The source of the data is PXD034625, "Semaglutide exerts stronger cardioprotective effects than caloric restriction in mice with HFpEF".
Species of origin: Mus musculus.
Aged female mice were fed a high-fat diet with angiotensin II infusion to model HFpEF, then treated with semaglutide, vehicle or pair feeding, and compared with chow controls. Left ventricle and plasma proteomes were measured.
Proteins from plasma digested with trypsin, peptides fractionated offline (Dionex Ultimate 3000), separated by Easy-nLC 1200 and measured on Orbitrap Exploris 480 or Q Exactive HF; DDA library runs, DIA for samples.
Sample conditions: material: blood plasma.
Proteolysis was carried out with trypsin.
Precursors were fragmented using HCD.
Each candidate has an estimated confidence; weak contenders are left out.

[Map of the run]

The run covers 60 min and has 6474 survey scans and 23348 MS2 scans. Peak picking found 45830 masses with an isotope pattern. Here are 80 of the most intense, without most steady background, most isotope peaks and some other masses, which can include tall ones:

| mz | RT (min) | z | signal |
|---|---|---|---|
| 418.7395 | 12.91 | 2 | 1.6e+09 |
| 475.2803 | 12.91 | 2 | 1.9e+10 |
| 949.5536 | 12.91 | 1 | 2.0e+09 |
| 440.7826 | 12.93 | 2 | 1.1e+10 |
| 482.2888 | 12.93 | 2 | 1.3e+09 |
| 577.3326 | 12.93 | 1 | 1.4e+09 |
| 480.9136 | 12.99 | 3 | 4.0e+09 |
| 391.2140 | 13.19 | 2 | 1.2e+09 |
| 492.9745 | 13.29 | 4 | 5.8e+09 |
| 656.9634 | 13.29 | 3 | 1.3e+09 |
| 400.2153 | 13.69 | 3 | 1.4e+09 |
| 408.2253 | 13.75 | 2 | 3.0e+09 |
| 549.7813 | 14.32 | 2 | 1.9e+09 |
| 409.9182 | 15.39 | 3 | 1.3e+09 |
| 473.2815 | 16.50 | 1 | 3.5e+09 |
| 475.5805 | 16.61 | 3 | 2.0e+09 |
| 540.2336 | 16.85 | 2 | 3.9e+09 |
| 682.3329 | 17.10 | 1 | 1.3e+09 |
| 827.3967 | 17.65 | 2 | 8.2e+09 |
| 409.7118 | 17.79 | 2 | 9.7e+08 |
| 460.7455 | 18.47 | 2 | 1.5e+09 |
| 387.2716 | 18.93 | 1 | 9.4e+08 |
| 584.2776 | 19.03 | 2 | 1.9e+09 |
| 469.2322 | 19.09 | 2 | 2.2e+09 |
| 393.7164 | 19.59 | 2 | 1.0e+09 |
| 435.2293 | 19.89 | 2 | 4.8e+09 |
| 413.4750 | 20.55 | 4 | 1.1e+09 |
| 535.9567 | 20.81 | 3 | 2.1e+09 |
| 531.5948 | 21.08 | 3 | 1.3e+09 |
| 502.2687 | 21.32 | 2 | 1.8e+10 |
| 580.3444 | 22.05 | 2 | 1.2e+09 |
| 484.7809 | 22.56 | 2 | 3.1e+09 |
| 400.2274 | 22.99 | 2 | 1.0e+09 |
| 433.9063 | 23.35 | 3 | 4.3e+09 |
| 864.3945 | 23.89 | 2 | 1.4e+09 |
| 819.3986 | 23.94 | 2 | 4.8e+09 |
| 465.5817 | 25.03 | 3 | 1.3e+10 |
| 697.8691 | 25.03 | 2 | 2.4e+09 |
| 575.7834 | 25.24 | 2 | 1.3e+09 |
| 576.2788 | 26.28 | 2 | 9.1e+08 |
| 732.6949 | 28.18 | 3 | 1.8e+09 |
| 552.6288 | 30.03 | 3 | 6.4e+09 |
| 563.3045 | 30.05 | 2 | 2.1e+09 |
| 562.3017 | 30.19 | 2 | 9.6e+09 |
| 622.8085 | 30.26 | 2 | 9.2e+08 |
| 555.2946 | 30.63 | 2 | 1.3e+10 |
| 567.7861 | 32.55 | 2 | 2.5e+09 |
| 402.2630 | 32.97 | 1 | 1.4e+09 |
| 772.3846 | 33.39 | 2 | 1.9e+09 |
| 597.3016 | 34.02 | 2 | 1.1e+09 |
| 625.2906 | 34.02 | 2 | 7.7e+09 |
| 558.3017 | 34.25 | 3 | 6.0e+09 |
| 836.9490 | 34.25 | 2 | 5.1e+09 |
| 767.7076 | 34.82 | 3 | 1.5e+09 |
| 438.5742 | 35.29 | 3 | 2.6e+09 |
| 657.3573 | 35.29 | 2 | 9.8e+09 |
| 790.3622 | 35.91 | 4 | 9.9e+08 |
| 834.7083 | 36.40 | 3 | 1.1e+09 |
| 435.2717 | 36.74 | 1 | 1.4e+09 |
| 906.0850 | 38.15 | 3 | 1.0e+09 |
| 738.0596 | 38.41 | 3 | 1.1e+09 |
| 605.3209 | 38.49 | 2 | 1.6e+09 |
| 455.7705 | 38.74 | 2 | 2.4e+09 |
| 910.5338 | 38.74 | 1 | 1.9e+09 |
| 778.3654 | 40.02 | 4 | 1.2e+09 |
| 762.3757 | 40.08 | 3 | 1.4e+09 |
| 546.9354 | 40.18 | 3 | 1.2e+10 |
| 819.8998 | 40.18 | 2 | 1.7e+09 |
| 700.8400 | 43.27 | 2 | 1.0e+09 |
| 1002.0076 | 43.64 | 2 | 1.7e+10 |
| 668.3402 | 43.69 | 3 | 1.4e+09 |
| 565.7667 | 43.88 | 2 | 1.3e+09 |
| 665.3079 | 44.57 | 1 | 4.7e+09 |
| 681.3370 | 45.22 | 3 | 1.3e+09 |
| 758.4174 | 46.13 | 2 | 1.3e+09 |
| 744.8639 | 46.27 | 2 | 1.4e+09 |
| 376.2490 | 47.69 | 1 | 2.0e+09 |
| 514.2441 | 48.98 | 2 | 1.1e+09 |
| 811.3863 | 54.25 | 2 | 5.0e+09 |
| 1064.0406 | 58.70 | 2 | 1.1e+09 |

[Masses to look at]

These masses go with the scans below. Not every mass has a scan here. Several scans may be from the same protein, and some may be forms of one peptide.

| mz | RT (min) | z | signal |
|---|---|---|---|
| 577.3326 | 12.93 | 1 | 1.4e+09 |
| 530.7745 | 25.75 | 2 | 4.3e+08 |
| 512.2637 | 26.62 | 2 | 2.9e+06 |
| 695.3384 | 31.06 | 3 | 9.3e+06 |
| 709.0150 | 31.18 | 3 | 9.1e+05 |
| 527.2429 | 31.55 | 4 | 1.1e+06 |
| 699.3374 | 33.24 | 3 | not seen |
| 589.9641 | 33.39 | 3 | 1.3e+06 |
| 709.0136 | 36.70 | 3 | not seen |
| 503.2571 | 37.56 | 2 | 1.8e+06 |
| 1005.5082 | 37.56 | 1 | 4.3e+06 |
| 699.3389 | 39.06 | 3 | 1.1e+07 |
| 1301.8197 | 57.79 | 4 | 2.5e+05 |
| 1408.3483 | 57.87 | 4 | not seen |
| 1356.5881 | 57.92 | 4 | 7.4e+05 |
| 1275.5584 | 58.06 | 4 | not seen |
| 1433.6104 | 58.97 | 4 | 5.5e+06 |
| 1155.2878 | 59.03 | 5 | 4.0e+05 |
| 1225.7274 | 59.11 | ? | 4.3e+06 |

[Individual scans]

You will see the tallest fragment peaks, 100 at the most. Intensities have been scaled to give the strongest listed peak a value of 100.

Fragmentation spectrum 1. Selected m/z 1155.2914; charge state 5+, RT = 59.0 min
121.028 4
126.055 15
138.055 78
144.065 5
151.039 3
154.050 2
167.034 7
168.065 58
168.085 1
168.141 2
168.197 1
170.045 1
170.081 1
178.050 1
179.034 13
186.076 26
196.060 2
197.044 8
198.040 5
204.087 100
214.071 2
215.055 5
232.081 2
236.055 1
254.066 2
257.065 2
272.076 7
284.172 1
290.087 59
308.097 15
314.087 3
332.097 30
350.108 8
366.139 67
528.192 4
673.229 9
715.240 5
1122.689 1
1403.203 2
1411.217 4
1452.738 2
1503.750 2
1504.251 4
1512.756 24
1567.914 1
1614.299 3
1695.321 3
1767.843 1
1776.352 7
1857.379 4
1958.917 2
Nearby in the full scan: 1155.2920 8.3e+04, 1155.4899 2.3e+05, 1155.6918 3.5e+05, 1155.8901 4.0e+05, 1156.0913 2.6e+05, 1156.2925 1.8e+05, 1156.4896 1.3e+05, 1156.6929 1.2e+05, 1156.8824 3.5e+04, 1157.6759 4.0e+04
Candidate sequences: unknown

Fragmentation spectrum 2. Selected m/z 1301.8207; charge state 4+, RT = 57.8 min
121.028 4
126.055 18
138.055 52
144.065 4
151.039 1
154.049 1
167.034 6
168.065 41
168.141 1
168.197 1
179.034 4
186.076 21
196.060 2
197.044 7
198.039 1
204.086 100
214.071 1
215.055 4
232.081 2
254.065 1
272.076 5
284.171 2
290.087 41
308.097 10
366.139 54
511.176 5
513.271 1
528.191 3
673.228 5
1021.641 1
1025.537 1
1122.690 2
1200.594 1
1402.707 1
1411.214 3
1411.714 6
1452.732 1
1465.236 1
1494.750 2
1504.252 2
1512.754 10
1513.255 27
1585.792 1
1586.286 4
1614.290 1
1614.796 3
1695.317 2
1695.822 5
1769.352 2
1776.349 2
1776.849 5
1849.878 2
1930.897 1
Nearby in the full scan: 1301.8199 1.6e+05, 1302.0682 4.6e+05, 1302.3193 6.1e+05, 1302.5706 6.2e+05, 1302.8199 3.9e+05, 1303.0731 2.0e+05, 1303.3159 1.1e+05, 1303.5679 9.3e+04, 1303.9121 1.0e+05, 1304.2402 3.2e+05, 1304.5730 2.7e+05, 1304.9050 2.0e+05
Candidate sequences: unidentified

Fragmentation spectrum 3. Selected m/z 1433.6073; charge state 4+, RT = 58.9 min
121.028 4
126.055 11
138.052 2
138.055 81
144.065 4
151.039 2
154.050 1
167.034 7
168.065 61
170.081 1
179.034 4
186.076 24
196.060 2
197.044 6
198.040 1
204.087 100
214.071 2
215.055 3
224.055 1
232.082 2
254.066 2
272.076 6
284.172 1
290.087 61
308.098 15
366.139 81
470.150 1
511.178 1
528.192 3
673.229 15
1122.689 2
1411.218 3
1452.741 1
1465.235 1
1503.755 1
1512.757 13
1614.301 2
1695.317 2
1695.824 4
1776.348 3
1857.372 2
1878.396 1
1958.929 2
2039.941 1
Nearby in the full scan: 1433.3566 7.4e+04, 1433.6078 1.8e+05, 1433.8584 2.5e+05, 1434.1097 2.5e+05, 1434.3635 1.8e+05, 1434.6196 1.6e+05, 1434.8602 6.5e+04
Candidate sequences: unknown

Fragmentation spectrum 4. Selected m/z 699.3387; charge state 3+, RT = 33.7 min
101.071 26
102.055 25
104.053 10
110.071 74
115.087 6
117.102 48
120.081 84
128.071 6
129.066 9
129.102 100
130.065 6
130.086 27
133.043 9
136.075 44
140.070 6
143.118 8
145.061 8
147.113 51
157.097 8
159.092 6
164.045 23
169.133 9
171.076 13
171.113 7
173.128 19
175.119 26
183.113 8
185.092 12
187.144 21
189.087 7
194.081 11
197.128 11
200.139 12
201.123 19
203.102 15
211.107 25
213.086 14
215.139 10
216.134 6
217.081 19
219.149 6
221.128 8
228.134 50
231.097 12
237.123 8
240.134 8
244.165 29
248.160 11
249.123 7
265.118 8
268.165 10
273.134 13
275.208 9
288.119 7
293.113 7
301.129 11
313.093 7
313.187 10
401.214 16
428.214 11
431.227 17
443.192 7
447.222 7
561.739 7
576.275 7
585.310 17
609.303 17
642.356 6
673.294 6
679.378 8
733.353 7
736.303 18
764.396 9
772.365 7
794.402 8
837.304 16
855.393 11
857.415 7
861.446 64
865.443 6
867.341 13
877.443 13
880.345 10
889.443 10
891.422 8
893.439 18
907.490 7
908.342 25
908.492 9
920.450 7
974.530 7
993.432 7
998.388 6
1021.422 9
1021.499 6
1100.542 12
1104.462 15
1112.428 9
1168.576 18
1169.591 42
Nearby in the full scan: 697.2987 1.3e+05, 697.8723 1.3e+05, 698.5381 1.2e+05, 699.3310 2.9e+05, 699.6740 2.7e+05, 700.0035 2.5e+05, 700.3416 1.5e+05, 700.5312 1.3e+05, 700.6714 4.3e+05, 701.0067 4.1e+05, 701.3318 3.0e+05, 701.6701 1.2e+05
Candidate sequences:
- HYYES[+27.9949]EALTIPSKDWTK - 0.80
Peaks accounted for:
ion	m/z
imm. E	102.055
imm. H	110.071
y1-18	129.102
y1-17	130.086
imm. Y	136.075
y1	147.113
imm. W	159.092
y2	248.160
a2	273.134
b4-18^2	288.119
b2	301.129
internal PSK	313.187
internal PSKD	428.214
y7^2	431.227
b9^2	561.739
y6	764.396
b6	837.304
y7	861.446
a7	880.345
y15-18^2	889.443
b7	908.342
y8	974.530
a8	993.432
b8	1021.422
b9-18	1104.462

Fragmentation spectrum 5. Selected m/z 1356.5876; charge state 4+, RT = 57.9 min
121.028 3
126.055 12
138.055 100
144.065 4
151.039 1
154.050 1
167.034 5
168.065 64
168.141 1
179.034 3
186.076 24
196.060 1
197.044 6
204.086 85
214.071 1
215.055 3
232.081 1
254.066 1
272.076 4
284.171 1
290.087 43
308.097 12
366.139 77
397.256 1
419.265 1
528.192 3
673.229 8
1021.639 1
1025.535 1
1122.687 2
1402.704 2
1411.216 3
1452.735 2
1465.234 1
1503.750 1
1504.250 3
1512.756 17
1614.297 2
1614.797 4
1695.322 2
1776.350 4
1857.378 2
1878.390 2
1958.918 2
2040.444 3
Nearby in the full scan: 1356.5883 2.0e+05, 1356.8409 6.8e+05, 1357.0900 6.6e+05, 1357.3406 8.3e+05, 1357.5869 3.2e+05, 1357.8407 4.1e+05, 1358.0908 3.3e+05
Candidate sequences: not identified

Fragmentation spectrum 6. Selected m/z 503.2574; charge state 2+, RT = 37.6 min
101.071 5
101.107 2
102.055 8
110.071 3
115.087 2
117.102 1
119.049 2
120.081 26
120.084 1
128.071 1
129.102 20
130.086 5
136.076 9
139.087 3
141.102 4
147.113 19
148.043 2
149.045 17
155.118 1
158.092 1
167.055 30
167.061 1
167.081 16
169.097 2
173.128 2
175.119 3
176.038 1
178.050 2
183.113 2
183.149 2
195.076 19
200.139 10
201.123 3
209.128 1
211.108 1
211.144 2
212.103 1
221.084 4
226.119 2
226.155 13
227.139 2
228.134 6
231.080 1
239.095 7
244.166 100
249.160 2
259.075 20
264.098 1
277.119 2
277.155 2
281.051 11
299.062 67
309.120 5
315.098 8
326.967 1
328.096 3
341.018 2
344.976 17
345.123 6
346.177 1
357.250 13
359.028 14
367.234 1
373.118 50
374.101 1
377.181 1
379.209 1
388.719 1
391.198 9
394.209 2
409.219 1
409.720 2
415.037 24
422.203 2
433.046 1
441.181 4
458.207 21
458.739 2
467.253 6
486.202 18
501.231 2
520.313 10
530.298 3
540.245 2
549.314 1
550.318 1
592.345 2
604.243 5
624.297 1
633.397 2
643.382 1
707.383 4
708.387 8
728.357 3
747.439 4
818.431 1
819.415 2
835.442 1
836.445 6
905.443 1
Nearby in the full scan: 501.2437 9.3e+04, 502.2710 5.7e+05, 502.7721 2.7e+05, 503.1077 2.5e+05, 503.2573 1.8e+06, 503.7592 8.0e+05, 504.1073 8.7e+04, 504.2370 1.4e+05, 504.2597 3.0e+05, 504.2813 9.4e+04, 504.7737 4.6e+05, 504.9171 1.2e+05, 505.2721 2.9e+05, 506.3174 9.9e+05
Candidate sequences:
- [-17.0265]-QM[+15.9949]NLYIPK - 0.99
Peaks accounted for:
ion	m/z
imm. Q	101.071
imm. K	101.107
y1-18	129.102
y1-17	130.086
imm. Y	136.076
y1	147.113
b2-64	195.076
y2-18	226.155
y2-17	227.139
a2	231.080
y2	244.166
b2	259.075
b3-64	309.120
a3	345.123
y3	357.250
b3	373.118
internal NLY	391.198
b4-64	422.203
a4	458.207
b4	486.202
y4	520.313
y5	633.397
y6	747.439

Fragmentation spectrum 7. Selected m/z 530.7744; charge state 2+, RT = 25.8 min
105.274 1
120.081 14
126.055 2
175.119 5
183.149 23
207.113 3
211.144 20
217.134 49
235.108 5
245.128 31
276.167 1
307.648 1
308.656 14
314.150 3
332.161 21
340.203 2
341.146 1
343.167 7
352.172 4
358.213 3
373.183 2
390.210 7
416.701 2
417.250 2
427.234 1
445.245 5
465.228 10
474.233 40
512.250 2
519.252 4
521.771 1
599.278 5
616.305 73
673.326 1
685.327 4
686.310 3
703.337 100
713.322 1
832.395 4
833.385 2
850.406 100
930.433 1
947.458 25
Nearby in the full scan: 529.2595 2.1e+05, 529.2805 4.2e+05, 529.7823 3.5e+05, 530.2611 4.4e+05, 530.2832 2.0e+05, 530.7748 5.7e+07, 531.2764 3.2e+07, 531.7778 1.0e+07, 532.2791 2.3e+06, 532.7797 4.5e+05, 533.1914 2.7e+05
Candidate sequences:
- LPFSPENTR - 0.99
Peaks accounted for:
ion	m/z
imm. F	120.081
y1	175.119
a2	183.149
internal FS-28	207.113
b2	211.144
internal PF-28	217.134
internal FS	235.108
internal PF	245.128
y2	276.167
y5^2	308.656
internal PFS-18	314.150
internal PFS	332.161
b3-18	340.203
internal PEN	341.146
y6-18^2	343.167
y6^2	352.172
b3	358.213
y3-17	373.183
y3	390.210
y7-18^2	416.701
a4	417.250
b4-18	427.234
b4	445.245
y8-18^2	465.228
y8^2	474.233
y4	519.252
precursor-18^2	521.771
y5-17	599.278
y5	616.305
y6-18	685.327
y6-17	686.310
y6	703.337
y7-18	832.395
y7-17	833.385
y7	850.406
y8-17	930.433
y8	947.458

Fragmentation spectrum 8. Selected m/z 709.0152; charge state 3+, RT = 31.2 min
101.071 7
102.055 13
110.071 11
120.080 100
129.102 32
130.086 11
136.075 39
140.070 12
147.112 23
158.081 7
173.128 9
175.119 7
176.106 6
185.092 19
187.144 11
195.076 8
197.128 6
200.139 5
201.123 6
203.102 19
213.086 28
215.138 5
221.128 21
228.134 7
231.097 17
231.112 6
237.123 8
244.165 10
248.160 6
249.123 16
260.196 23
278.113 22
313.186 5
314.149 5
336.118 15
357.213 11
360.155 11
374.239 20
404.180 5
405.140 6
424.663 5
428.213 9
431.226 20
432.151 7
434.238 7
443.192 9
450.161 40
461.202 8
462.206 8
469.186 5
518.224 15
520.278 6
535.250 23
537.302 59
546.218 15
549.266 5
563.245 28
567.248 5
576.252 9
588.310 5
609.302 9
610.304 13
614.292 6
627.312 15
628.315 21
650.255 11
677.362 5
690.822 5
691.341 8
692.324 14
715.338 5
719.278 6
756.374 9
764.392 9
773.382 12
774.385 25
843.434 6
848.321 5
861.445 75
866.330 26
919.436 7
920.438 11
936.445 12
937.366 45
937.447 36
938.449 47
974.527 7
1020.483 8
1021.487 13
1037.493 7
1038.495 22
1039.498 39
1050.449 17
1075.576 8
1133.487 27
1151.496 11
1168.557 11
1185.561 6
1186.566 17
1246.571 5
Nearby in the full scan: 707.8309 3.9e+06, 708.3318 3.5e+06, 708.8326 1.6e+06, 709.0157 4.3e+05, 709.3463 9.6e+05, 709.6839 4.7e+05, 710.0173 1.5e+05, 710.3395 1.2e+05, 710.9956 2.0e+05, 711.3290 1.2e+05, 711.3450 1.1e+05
Candidate sequences:
- H[+57.0215]YYESEALTIPSKDWTK - 0.45
- HYYE[+57.0215]SEALTIPSKDWTK - 0.20
- [+57.0215]-HYYESEALTIPSKDWTK - 0.05
These differ only in where the modification sits.
Fragments explained for the leading candidate:
ion	m/z
imm. E	102.055
imm. H	110.071
y1-18	129.102
y1-17	130.086
imm. Y	136.075
y1	147.112
y2	248.160
internal PSK	313.186
b6-18^2	424.663
internal PSKD	428.213
y7^2	431.226
y3	434.238
b7^2	469.186
y4	549.266
b9-18^2	567.248
b9^2	576.252
internal PSKDW	614.292
b4	650.255
y5	677.362
internal PSKDWT	715.338
b5-18	719.278
y6	764.392
y7-18	843.434
b6-18	848.321
y7	861.445
b6	866.330
b7	937.366
y8	974.527
b8	1050.449
y9	1075.576
b9-18	1133.487
b9	1151.496
b10-18	1246.571

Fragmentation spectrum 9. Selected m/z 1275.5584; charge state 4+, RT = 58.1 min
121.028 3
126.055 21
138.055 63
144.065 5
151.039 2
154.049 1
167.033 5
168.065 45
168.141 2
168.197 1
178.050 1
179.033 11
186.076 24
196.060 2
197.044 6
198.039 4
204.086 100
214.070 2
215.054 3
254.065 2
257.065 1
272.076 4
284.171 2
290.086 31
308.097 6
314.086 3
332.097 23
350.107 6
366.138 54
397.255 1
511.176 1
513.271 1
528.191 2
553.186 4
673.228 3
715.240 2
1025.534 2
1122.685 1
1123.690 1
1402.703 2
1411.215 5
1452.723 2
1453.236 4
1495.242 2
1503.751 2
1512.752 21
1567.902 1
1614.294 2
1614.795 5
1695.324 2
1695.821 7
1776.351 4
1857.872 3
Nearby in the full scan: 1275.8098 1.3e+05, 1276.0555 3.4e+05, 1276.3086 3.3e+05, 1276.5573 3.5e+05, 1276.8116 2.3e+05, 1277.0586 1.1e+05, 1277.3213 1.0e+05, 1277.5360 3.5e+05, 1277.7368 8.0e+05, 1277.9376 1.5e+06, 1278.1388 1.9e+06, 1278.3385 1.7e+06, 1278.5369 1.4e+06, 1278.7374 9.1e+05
Candidate sequences: no confident match

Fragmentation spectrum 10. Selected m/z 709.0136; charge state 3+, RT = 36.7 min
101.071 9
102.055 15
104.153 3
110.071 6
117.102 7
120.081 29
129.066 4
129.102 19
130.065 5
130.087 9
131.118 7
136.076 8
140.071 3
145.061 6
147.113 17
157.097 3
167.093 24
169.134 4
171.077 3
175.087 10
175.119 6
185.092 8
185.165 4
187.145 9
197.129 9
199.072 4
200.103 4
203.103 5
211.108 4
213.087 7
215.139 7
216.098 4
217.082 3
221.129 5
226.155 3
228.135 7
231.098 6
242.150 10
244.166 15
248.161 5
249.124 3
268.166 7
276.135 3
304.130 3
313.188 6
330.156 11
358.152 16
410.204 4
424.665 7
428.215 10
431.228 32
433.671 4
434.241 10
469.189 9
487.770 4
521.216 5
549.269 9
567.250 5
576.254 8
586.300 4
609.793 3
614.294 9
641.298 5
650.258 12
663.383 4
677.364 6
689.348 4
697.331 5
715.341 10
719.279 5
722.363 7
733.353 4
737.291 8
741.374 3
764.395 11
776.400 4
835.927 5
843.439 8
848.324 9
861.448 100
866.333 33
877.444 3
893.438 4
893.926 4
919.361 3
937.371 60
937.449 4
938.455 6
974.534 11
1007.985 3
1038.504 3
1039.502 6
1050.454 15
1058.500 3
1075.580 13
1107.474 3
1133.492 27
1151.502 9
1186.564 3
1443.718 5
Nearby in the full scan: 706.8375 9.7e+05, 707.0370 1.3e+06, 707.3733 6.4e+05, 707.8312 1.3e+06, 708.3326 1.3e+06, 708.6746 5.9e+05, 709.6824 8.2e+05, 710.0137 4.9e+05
Candidate sequences:
- H[+57.0215]YYESEALTIPSKDWTK - 0.50
- [+57.0215]-HYYESEALTIPSKDWTK - 0.20
These differ only in where the modification sits.
Fragments explained for the leading candidate:
ion	m/z
imm. E	102.055
imm. H	110.071
y1-18	129.102
y1-17	130.087
imm. Y	136.076
y1	147.113
internal PS-28	157.097
a1	167.093
internal PS	185.092
internal LT-28	187.145
internal LT-18	197.129
internal ES-18	199.072
internal LT	215.139
internal ES	217.082
y2	248.161
internal PSK	313.188
a2	330.156
b2	358.152
b6-18^2	424.665
internal PSKD	428.215
y7^2	431.228
b6^2	433.671
y3	434.241
b7^2	469.189
y8^2	487.770
b3	521.216
y4	549.269
b9-18^2	567.250
b9^2	576.254
internal PSKDW	614.294
b4	650.258
y5	677.364
internal PSKDWT	715.341
b5-18	719.279
b5	737.291
y6	764.395
y7-18	843.439
b6-18	848.324
y7	861.448
b6	866.333
b7-18	919.361
b7	937.371
y8	974.534
b8	1050.454
y9	1075.580
b9-18	1133.492
b9	1151.502

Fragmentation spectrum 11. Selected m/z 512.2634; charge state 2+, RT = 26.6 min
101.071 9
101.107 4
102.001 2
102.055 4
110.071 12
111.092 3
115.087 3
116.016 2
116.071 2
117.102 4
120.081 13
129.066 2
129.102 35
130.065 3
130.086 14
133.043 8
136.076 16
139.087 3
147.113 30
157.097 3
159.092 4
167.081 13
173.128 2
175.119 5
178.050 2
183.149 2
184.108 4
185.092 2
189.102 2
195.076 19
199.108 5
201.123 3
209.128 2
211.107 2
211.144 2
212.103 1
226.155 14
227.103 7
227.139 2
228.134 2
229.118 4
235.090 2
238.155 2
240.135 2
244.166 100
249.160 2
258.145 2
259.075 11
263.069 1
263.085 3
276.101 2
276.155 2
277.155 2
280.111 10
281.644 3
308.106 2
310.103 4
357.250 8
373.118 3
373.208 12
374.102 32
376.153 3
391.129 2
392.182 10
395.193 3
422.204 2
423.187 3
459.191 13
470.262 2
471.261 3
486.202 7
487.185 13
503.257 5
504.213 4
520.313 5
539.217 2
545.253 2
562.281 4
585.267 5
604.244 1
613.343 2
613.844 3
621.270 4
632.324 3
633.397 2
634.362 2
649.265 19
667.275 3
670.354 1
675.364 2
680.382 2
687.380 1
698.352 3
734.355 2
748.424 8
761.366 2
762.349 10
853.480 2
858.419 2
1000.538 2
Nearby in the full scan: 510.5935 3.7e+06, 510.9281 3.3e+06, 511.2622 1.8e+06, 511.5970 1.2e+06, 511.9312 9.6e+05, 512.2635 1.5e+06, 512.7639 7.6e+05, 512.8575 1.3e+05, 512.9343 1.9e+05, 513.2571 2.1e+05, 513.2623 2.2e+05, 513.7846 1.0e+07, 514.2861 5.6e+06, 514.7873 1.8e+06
Compared with scan 6, this peptide measures about 18.01 Da heavier. The peaks in common include that scan's y1, y2, y3, y4 and y5. Moved by the same mass: scan 6's b3 to 391.129, b4 to 504.213.
Candidate sequences:
- QM[+15.9949]N[+0.9840]LYIPK - 0.99
Peaks accounted for:
ion	m/z
a1	101.071
imm. K	101.107
y1-18	129.102
y1-17	130.086
imm. Y	136.076
y1	147.113
internal IP-28	183.149
internal N[+0.9840]L-28	201.123
internal IP	211.144
b2-64	212.103
y2-18	226.155
y2-17	227.139
internal N[+0.9840]L	229.118
y2	244.166
internal LY-28	249.160
b2-17	259.075
internal M[+15.9949]N[+0.9840]	263.069
b2	276.101
internal LY	277.155
y3	357.250
b3-18	373.118
b3-17	374.102
internal M[+15.9949]N[+0.9840]L	376.153
b3	391.129
internal N[+0.9840]LY	392.182
b4-18	486.202
b4-17	487.185
precursor-18^2	503.257
b4	504.213
y4	520.313
internal M[+15.9949]N[+0.9840]LY	539.217
y5	633.397
b5-18	649.265
b5	667.275
y6	748.424
b6-18	762.349

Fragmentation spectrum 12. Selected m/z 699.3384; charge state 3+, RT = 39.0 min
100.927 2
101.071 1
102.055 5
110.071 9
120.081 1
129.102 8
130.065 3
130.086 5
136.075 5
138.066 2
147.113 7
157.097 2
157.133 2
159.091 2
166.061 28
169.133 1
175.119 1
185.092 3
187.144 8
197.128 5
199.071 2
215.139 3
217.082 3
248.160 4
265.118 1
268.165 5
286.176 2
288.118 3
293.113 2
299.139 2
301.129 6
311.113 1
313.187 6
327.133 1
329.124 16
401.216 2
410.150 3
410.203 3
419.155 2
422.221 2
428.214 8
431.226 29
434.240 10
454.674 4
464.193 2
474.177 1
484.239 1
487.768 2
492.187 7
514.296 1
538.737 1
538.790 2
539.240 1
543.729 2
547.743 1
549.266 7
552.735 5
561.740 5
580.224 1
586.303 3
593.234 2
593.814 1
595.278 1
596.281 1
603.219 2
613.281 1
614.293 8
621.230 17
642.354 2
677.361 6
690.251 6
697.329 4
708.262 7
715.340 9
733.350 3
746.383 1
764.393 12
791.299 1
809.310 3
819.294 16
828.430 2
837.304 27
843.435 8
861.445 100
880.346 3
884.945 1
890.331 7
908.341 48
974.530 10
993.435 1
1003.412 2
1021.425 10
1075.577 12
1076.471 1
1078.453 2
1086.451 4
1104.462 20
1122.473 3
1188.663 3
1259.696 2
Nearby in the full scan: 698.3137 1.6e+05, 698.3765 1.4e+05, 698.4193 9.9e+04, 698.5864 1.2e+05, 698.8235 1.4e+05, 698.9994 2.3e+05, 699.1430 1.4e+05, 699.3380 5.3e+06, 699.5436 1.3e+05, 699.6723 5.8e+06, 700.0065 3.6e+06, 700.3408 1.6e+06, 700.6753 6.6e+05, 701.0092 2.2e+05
Candidate sequences:
- [+27.9949]-HYYESEALTIPSKDWTK - 0.85
Peaks accounted for:
ion	m/z
imm. E	102.055
imm. H	110.071
y1-18	129.102
y1-17	130.086
imm. Y	136.075
a1	138.066
y1	147.113
internal PS-28	157.097
imm. W	159.091
b1	166.061
internal PS	185.092
internal LT-28	187.144
internal LT-18	197.128
internal ES-18	199.071
internal LT	215.139
internal ES	217.082
y2	248.160
internal YE-28	265.118
internal ALT-18	268.165
internal ALT	286.176
internal SEA	288.118
internal YE	293.113
internal YY-28	299.139
a2	301.129
internal PSK	313.187
internal YY	327.133
b2	329.124
b6-18^2	410.150
b6^2	419.155
y7-18^2	422.221
internal PSKD	428.214
y7^2	431.226
y3	434.240
b7^2	454.674
a3	464.193
b3-18	474.177
y8^2	487.768
b3	492.187
y4	549.266
b9-18^2	552.735
b9^2	561.740
a4	593.234
b4-18	603.219
internal PSKDW	614.293
b4	621.230
y5	677.361
b5-18	690.251
b5	708.262
internal PSKDWT	715.340
y6-18	746.383
y6	764.393
a6	809.310
b6-18	819.294
b6	837.304
y7-18	843.435
y7	861.445
a7	880.346
b7-18	890.331
b7	908.341
y8	974.530
a8	993.435
b8-18	1003.412
b8	1021.425
y9	1075.577
b9-18	1104.462
b9	1122.473
y10	1188.663
y11	1259.696

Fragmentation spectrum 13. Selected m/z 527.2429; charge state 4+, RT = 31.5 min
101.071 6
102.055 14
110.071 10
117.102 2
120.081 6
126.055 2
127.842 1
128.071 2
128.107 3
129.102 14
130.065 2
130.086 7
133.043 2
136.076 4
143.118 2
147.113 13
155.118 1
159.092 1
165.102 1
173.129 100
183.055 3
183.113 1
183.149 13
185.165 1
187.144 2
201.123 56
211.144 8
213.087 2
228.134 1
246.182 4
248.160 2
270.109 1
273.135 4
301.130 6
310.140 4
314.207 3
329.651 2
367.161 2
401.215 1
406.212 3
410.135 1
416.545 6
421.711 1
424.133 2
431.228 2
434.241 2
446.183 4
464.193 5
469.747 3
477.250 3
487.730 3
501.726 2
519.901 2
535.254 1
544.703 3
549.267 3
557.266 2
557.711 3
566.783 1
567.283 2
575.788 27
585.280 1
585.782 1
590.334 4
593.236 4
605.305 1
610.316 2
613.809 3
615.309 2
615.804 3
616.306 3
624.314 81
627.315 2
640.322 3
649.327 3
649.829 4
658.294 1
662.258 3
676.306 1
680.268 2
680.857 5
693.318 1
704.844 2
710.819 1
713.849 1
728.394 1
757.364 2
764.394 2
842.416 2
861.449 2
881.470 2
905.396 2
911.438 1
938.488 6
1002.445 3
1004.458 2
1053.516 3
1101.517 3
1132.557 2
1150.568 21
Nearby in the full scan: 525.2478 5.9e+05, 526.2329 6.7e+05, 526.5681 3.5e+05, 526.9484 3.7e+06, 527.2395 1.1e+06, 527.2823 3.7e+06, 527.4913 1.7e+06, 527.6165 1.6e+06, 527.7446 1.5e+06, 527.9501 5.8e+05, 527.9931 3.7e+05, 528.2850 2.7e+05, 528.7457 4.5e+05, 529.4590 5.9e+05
Candidate sequences: no confident match

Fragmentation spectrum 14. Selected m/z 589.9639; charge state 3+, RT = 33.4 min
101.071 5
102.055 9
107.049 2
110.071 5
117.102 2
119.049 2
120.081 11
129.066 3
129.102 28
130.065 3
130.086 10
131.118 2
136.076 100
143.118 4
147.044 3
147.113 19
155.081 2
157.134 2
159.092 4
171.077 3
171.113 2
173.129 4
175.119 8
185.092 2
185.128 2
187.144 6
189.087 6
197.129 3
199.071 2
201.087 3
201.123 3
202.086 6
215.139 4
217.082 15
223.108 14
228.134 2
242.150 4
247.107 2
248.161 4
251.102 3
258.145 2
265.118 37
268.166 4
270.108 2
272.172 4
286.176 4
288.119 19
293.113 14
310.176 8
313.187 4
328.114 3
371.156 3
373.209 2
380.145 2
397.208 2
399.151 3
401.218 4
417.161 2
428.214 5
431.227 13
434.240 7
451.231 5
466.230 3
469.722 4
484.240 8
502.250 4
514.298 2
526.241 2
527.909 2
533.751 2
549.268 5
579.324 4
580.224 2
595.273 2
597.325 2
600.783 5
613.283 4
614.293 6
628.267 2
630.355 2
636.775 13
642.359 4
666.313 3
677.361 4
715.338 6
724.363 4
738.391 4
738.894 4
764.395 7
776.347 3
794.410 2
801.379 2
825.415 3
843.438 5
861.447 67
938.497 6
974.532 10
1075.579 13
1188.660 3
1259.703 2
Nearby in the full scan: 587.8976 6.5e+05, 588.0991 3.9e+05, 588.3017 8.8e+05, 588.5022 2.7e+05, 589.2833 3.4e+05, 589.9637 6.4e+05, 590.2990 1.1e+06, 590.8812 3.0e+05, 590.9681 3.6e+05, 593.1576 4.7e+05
Against scan 12, the neutral mass is about 328.12 Da lighter. The peaks in common include that scan's y5, y6, y7, y7^2, y8, y9, y10 and y11. Shifted by that mass: that scan's b4 to 293.113 (b2 here), b5 to 380.145 (b3 here), b7 to 580.224 (b5 here).
Candidate sequences:
- YESEALTIPSKDWTK - 0.99
Peaks accounted for:
ion	m/z
imm. E	102.055
y1-18	129.102
y1-17	130.086
imm. Y	136.076
y1	147.113
internal AL-28	157.134
imm. W	159.092
internal PS	185.092
internal AL	185.128
internal LT-28	187.144
internal ES-28	189.087
internal LT-18	197.129
internal ES-18	199.071
internal EA	201.087
internal LT	215.139
internal ES	217.082
y2	248.161
a2	265.118
internal ALT-18	268.166
internal SEA-18	270.108
internal ALT	286.176
internal SEA	288.119
b2	293.113
internal PSK	313.187
b3	380.145
internal ESEA	417.161
internal PSKD	428.214
y7^2	431.227
y3	434.240
y4	549.268
b5	580.224
internal PSKDW	614.293
y11^2	630.355
y5	677.361
internal PSKDWT	715.338
y13^2	738.391
y13^2 isotope	738.894
y6	764.395
b7-18	776.347
y7-18	843.438
y7	861.447
y8	974.532
y9	1075.579
y10	1188.660
y11	1259.703

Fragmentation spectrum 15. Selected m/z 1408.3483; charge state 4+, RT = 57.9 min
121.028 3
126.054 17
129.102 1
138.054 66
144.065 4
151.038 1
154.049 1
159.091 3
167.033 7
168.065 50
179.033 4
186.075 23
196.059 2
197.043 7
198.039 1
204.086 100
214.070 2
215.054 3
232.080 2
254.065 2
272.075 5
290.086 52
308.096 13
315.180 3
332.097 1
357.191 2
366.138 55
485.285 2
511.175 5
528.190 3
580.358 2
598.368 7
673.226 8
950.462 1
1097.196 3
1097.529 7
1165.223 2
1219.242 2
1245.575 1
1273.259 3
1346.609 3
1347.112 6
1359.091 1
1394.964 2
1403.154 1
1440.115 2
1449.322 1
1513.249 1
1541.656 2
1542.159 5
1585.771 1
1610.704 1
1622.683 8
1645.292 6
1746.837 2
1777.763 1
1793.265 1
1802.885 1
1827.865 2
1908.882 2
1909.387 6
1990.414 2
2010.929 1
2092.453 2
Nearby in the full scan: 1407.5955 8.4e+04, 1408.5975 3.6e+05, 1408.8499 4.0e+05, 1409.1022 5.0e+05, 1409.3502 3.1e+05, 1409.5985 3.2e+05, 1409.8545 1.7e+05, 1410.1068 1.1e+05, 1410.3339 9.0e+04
Candidate sequences: not identified

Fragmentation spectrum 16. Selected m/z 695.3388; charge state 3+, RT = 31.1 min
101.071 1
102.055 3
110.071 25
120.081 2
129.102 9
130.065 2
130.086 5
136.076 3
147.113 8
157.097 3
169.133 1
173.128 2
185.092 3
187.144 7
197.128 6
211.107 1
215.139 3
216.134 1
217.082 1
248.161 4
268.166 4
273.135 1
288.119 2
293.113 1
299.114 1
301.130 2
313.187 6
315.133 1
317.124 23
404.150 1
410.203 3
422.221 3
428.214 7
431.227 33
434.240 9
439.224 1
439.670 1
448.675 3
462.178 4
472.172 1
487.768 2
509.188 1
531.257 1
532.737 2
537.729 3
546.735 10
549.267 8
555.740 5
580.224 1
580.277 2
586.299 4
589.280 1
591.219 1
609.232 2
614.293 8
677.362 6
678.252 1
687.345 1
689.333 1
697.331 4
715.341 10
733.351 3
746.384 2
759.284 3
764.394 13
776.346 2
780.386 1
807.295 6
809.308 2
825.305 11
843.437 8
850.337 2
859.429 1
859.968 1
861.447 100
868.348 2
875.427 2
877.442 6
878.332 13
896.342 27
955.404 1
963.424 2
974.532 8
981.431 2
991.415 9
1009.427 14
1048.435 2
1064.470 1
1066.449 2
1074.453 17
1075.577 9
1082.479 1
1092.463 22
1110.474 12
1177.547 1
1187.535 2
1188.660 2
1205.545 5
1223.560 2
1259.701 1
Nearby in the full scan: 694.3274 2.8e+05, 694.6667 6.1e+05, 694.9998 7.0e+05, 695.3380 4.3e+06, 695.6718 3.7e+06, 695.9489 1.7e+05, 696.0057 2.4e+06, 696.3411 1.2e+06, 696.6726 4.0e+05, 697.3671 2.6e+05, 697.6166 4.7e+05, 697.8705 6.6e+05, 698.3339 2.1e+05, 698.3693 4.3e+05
Compared with scan 12, the neutral mass is about 12.00 Da lighter. The peaks in common include that scan's y6, y7, y7^2, y8, y8^2, y9, y10 and y11. Moved by the same mass, divided by the ion's charge: scan 12's b2 to 317.124, b4 to 609.232, b6 to 825.305, b7 to 896.342, b7^2 to 448.675.
Candidate sequences:
- H[+15.9949]YYESEALTIPSKDWTK - 0.70
Peaks accounted for:
ion	m/z
imm. E	102.055
imm. H	110.071
y1-18	129.102
y1-17	130.086
imm. Y	136.076
y1	147.113
internal PS-28	157.097
internal PS	185.092
internal LT-28	187.144
internal LT-18	197.128
internal LT	215.139
internal SK	216.134
internal ES	217.082
y2	248.161
internal SEA	288.119
internal YE	293.113
b2-18	299.114
internal PSK	313.187
b2	317.124
b6-18^2	404.150
y7-18^2	422.221
internal PSKD	428.214
y7^2	431.227
y3	434.240
b7-18^2	439.670
b7^2	448.675
b3-18	462.178
y8^2	487.768
internal YESE	509.188
y4-18	531.257
b9-18^2	546.735
y4	549.267
b9^2	555.740
b4-18	591.219
b4	609.232
internal PSKDW	614.293
y5	677.362
b5-18	678.252
precursor-18^3	689.333
internal PSKDWT	715.341
y6-18	746.384
y6	764.394
b6-18	807.295
b6	825.305
y7-18	843.437
y7	861.447
a7	868.348
b7-18	878.332
b7	896.342
y8	974.532
a8	981.431
b8-18	991.415
b8	1009.427
y9	1075.577
a9	1082.479
b9-18	1092.463
b9	1110.474
y10	1188.660
b10-18	1205.545
b10	1223.560
y11	1259.701

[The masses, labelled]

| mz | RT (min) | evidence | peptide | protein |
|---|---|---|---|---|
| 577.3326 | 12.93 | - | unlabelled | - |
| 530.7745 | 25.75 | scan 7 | LPFSPENTR | Serpina6 |
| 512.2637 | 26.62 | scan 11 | QM[+15.9949]N[+0.9840]LYIPK | Serpina6 |
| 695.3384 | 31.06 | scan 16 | H[+15.9949]YYESEALTIPSKDWTK (uncertain) | Serpina6, if the peptide is right |
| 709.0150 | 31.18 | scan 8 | H[+57.0215]YYESEALTIPSKDWTK (only a guess) | Serpina6, if the peptide is right |
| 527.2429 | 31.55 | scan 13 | unlabelled | - |
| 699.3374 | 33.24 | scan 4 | HYYES[+27.9949]EALTIPSKDWTK (uncertain) | Serpina6, if the peptide is right |
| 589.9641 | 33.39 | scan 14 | YESEALTIPSKDWTK | Serpina6 |
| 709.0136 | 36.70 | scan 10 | H[+57.0215]YYESEALTIPSKDWTK (uncertain) | Serpina6, if the peptide is right |
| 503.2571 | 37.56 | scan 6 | [-17.0265]-QM[+15.9949]NLYIPK | Serpina6 |
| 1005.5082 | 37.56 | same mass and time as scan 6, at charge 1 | [-17.0265]-QM[+15.9949]NLYIPK | Serpina6 |
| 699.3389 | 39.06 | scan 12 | [+27.9949]-HYYESEALTIPSKDWTK | Serpina6 |
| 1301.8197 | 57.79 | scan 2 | unlabelled | - |
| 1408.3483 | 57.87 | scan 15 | unlabelled | - |
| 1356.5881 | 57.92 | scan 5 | unlabelled | - |
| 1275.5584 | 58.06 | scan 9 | unlabelled | - |
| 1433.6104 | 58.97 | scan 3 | unlabelled | - |
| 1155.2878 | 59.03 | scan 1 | unlabelled | - |
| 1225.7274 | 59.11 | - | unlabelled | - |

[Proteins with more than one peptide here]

- Scans 6, 7, 11, 12 and 14: 4 peptides of Corticosteroid-binding globulin (Serpina6, Q06770). These scans cover residues 142-158, 202-210 and 289-296 of its 397 residues. Scans 4, 8, 10 and 16 may belong here too.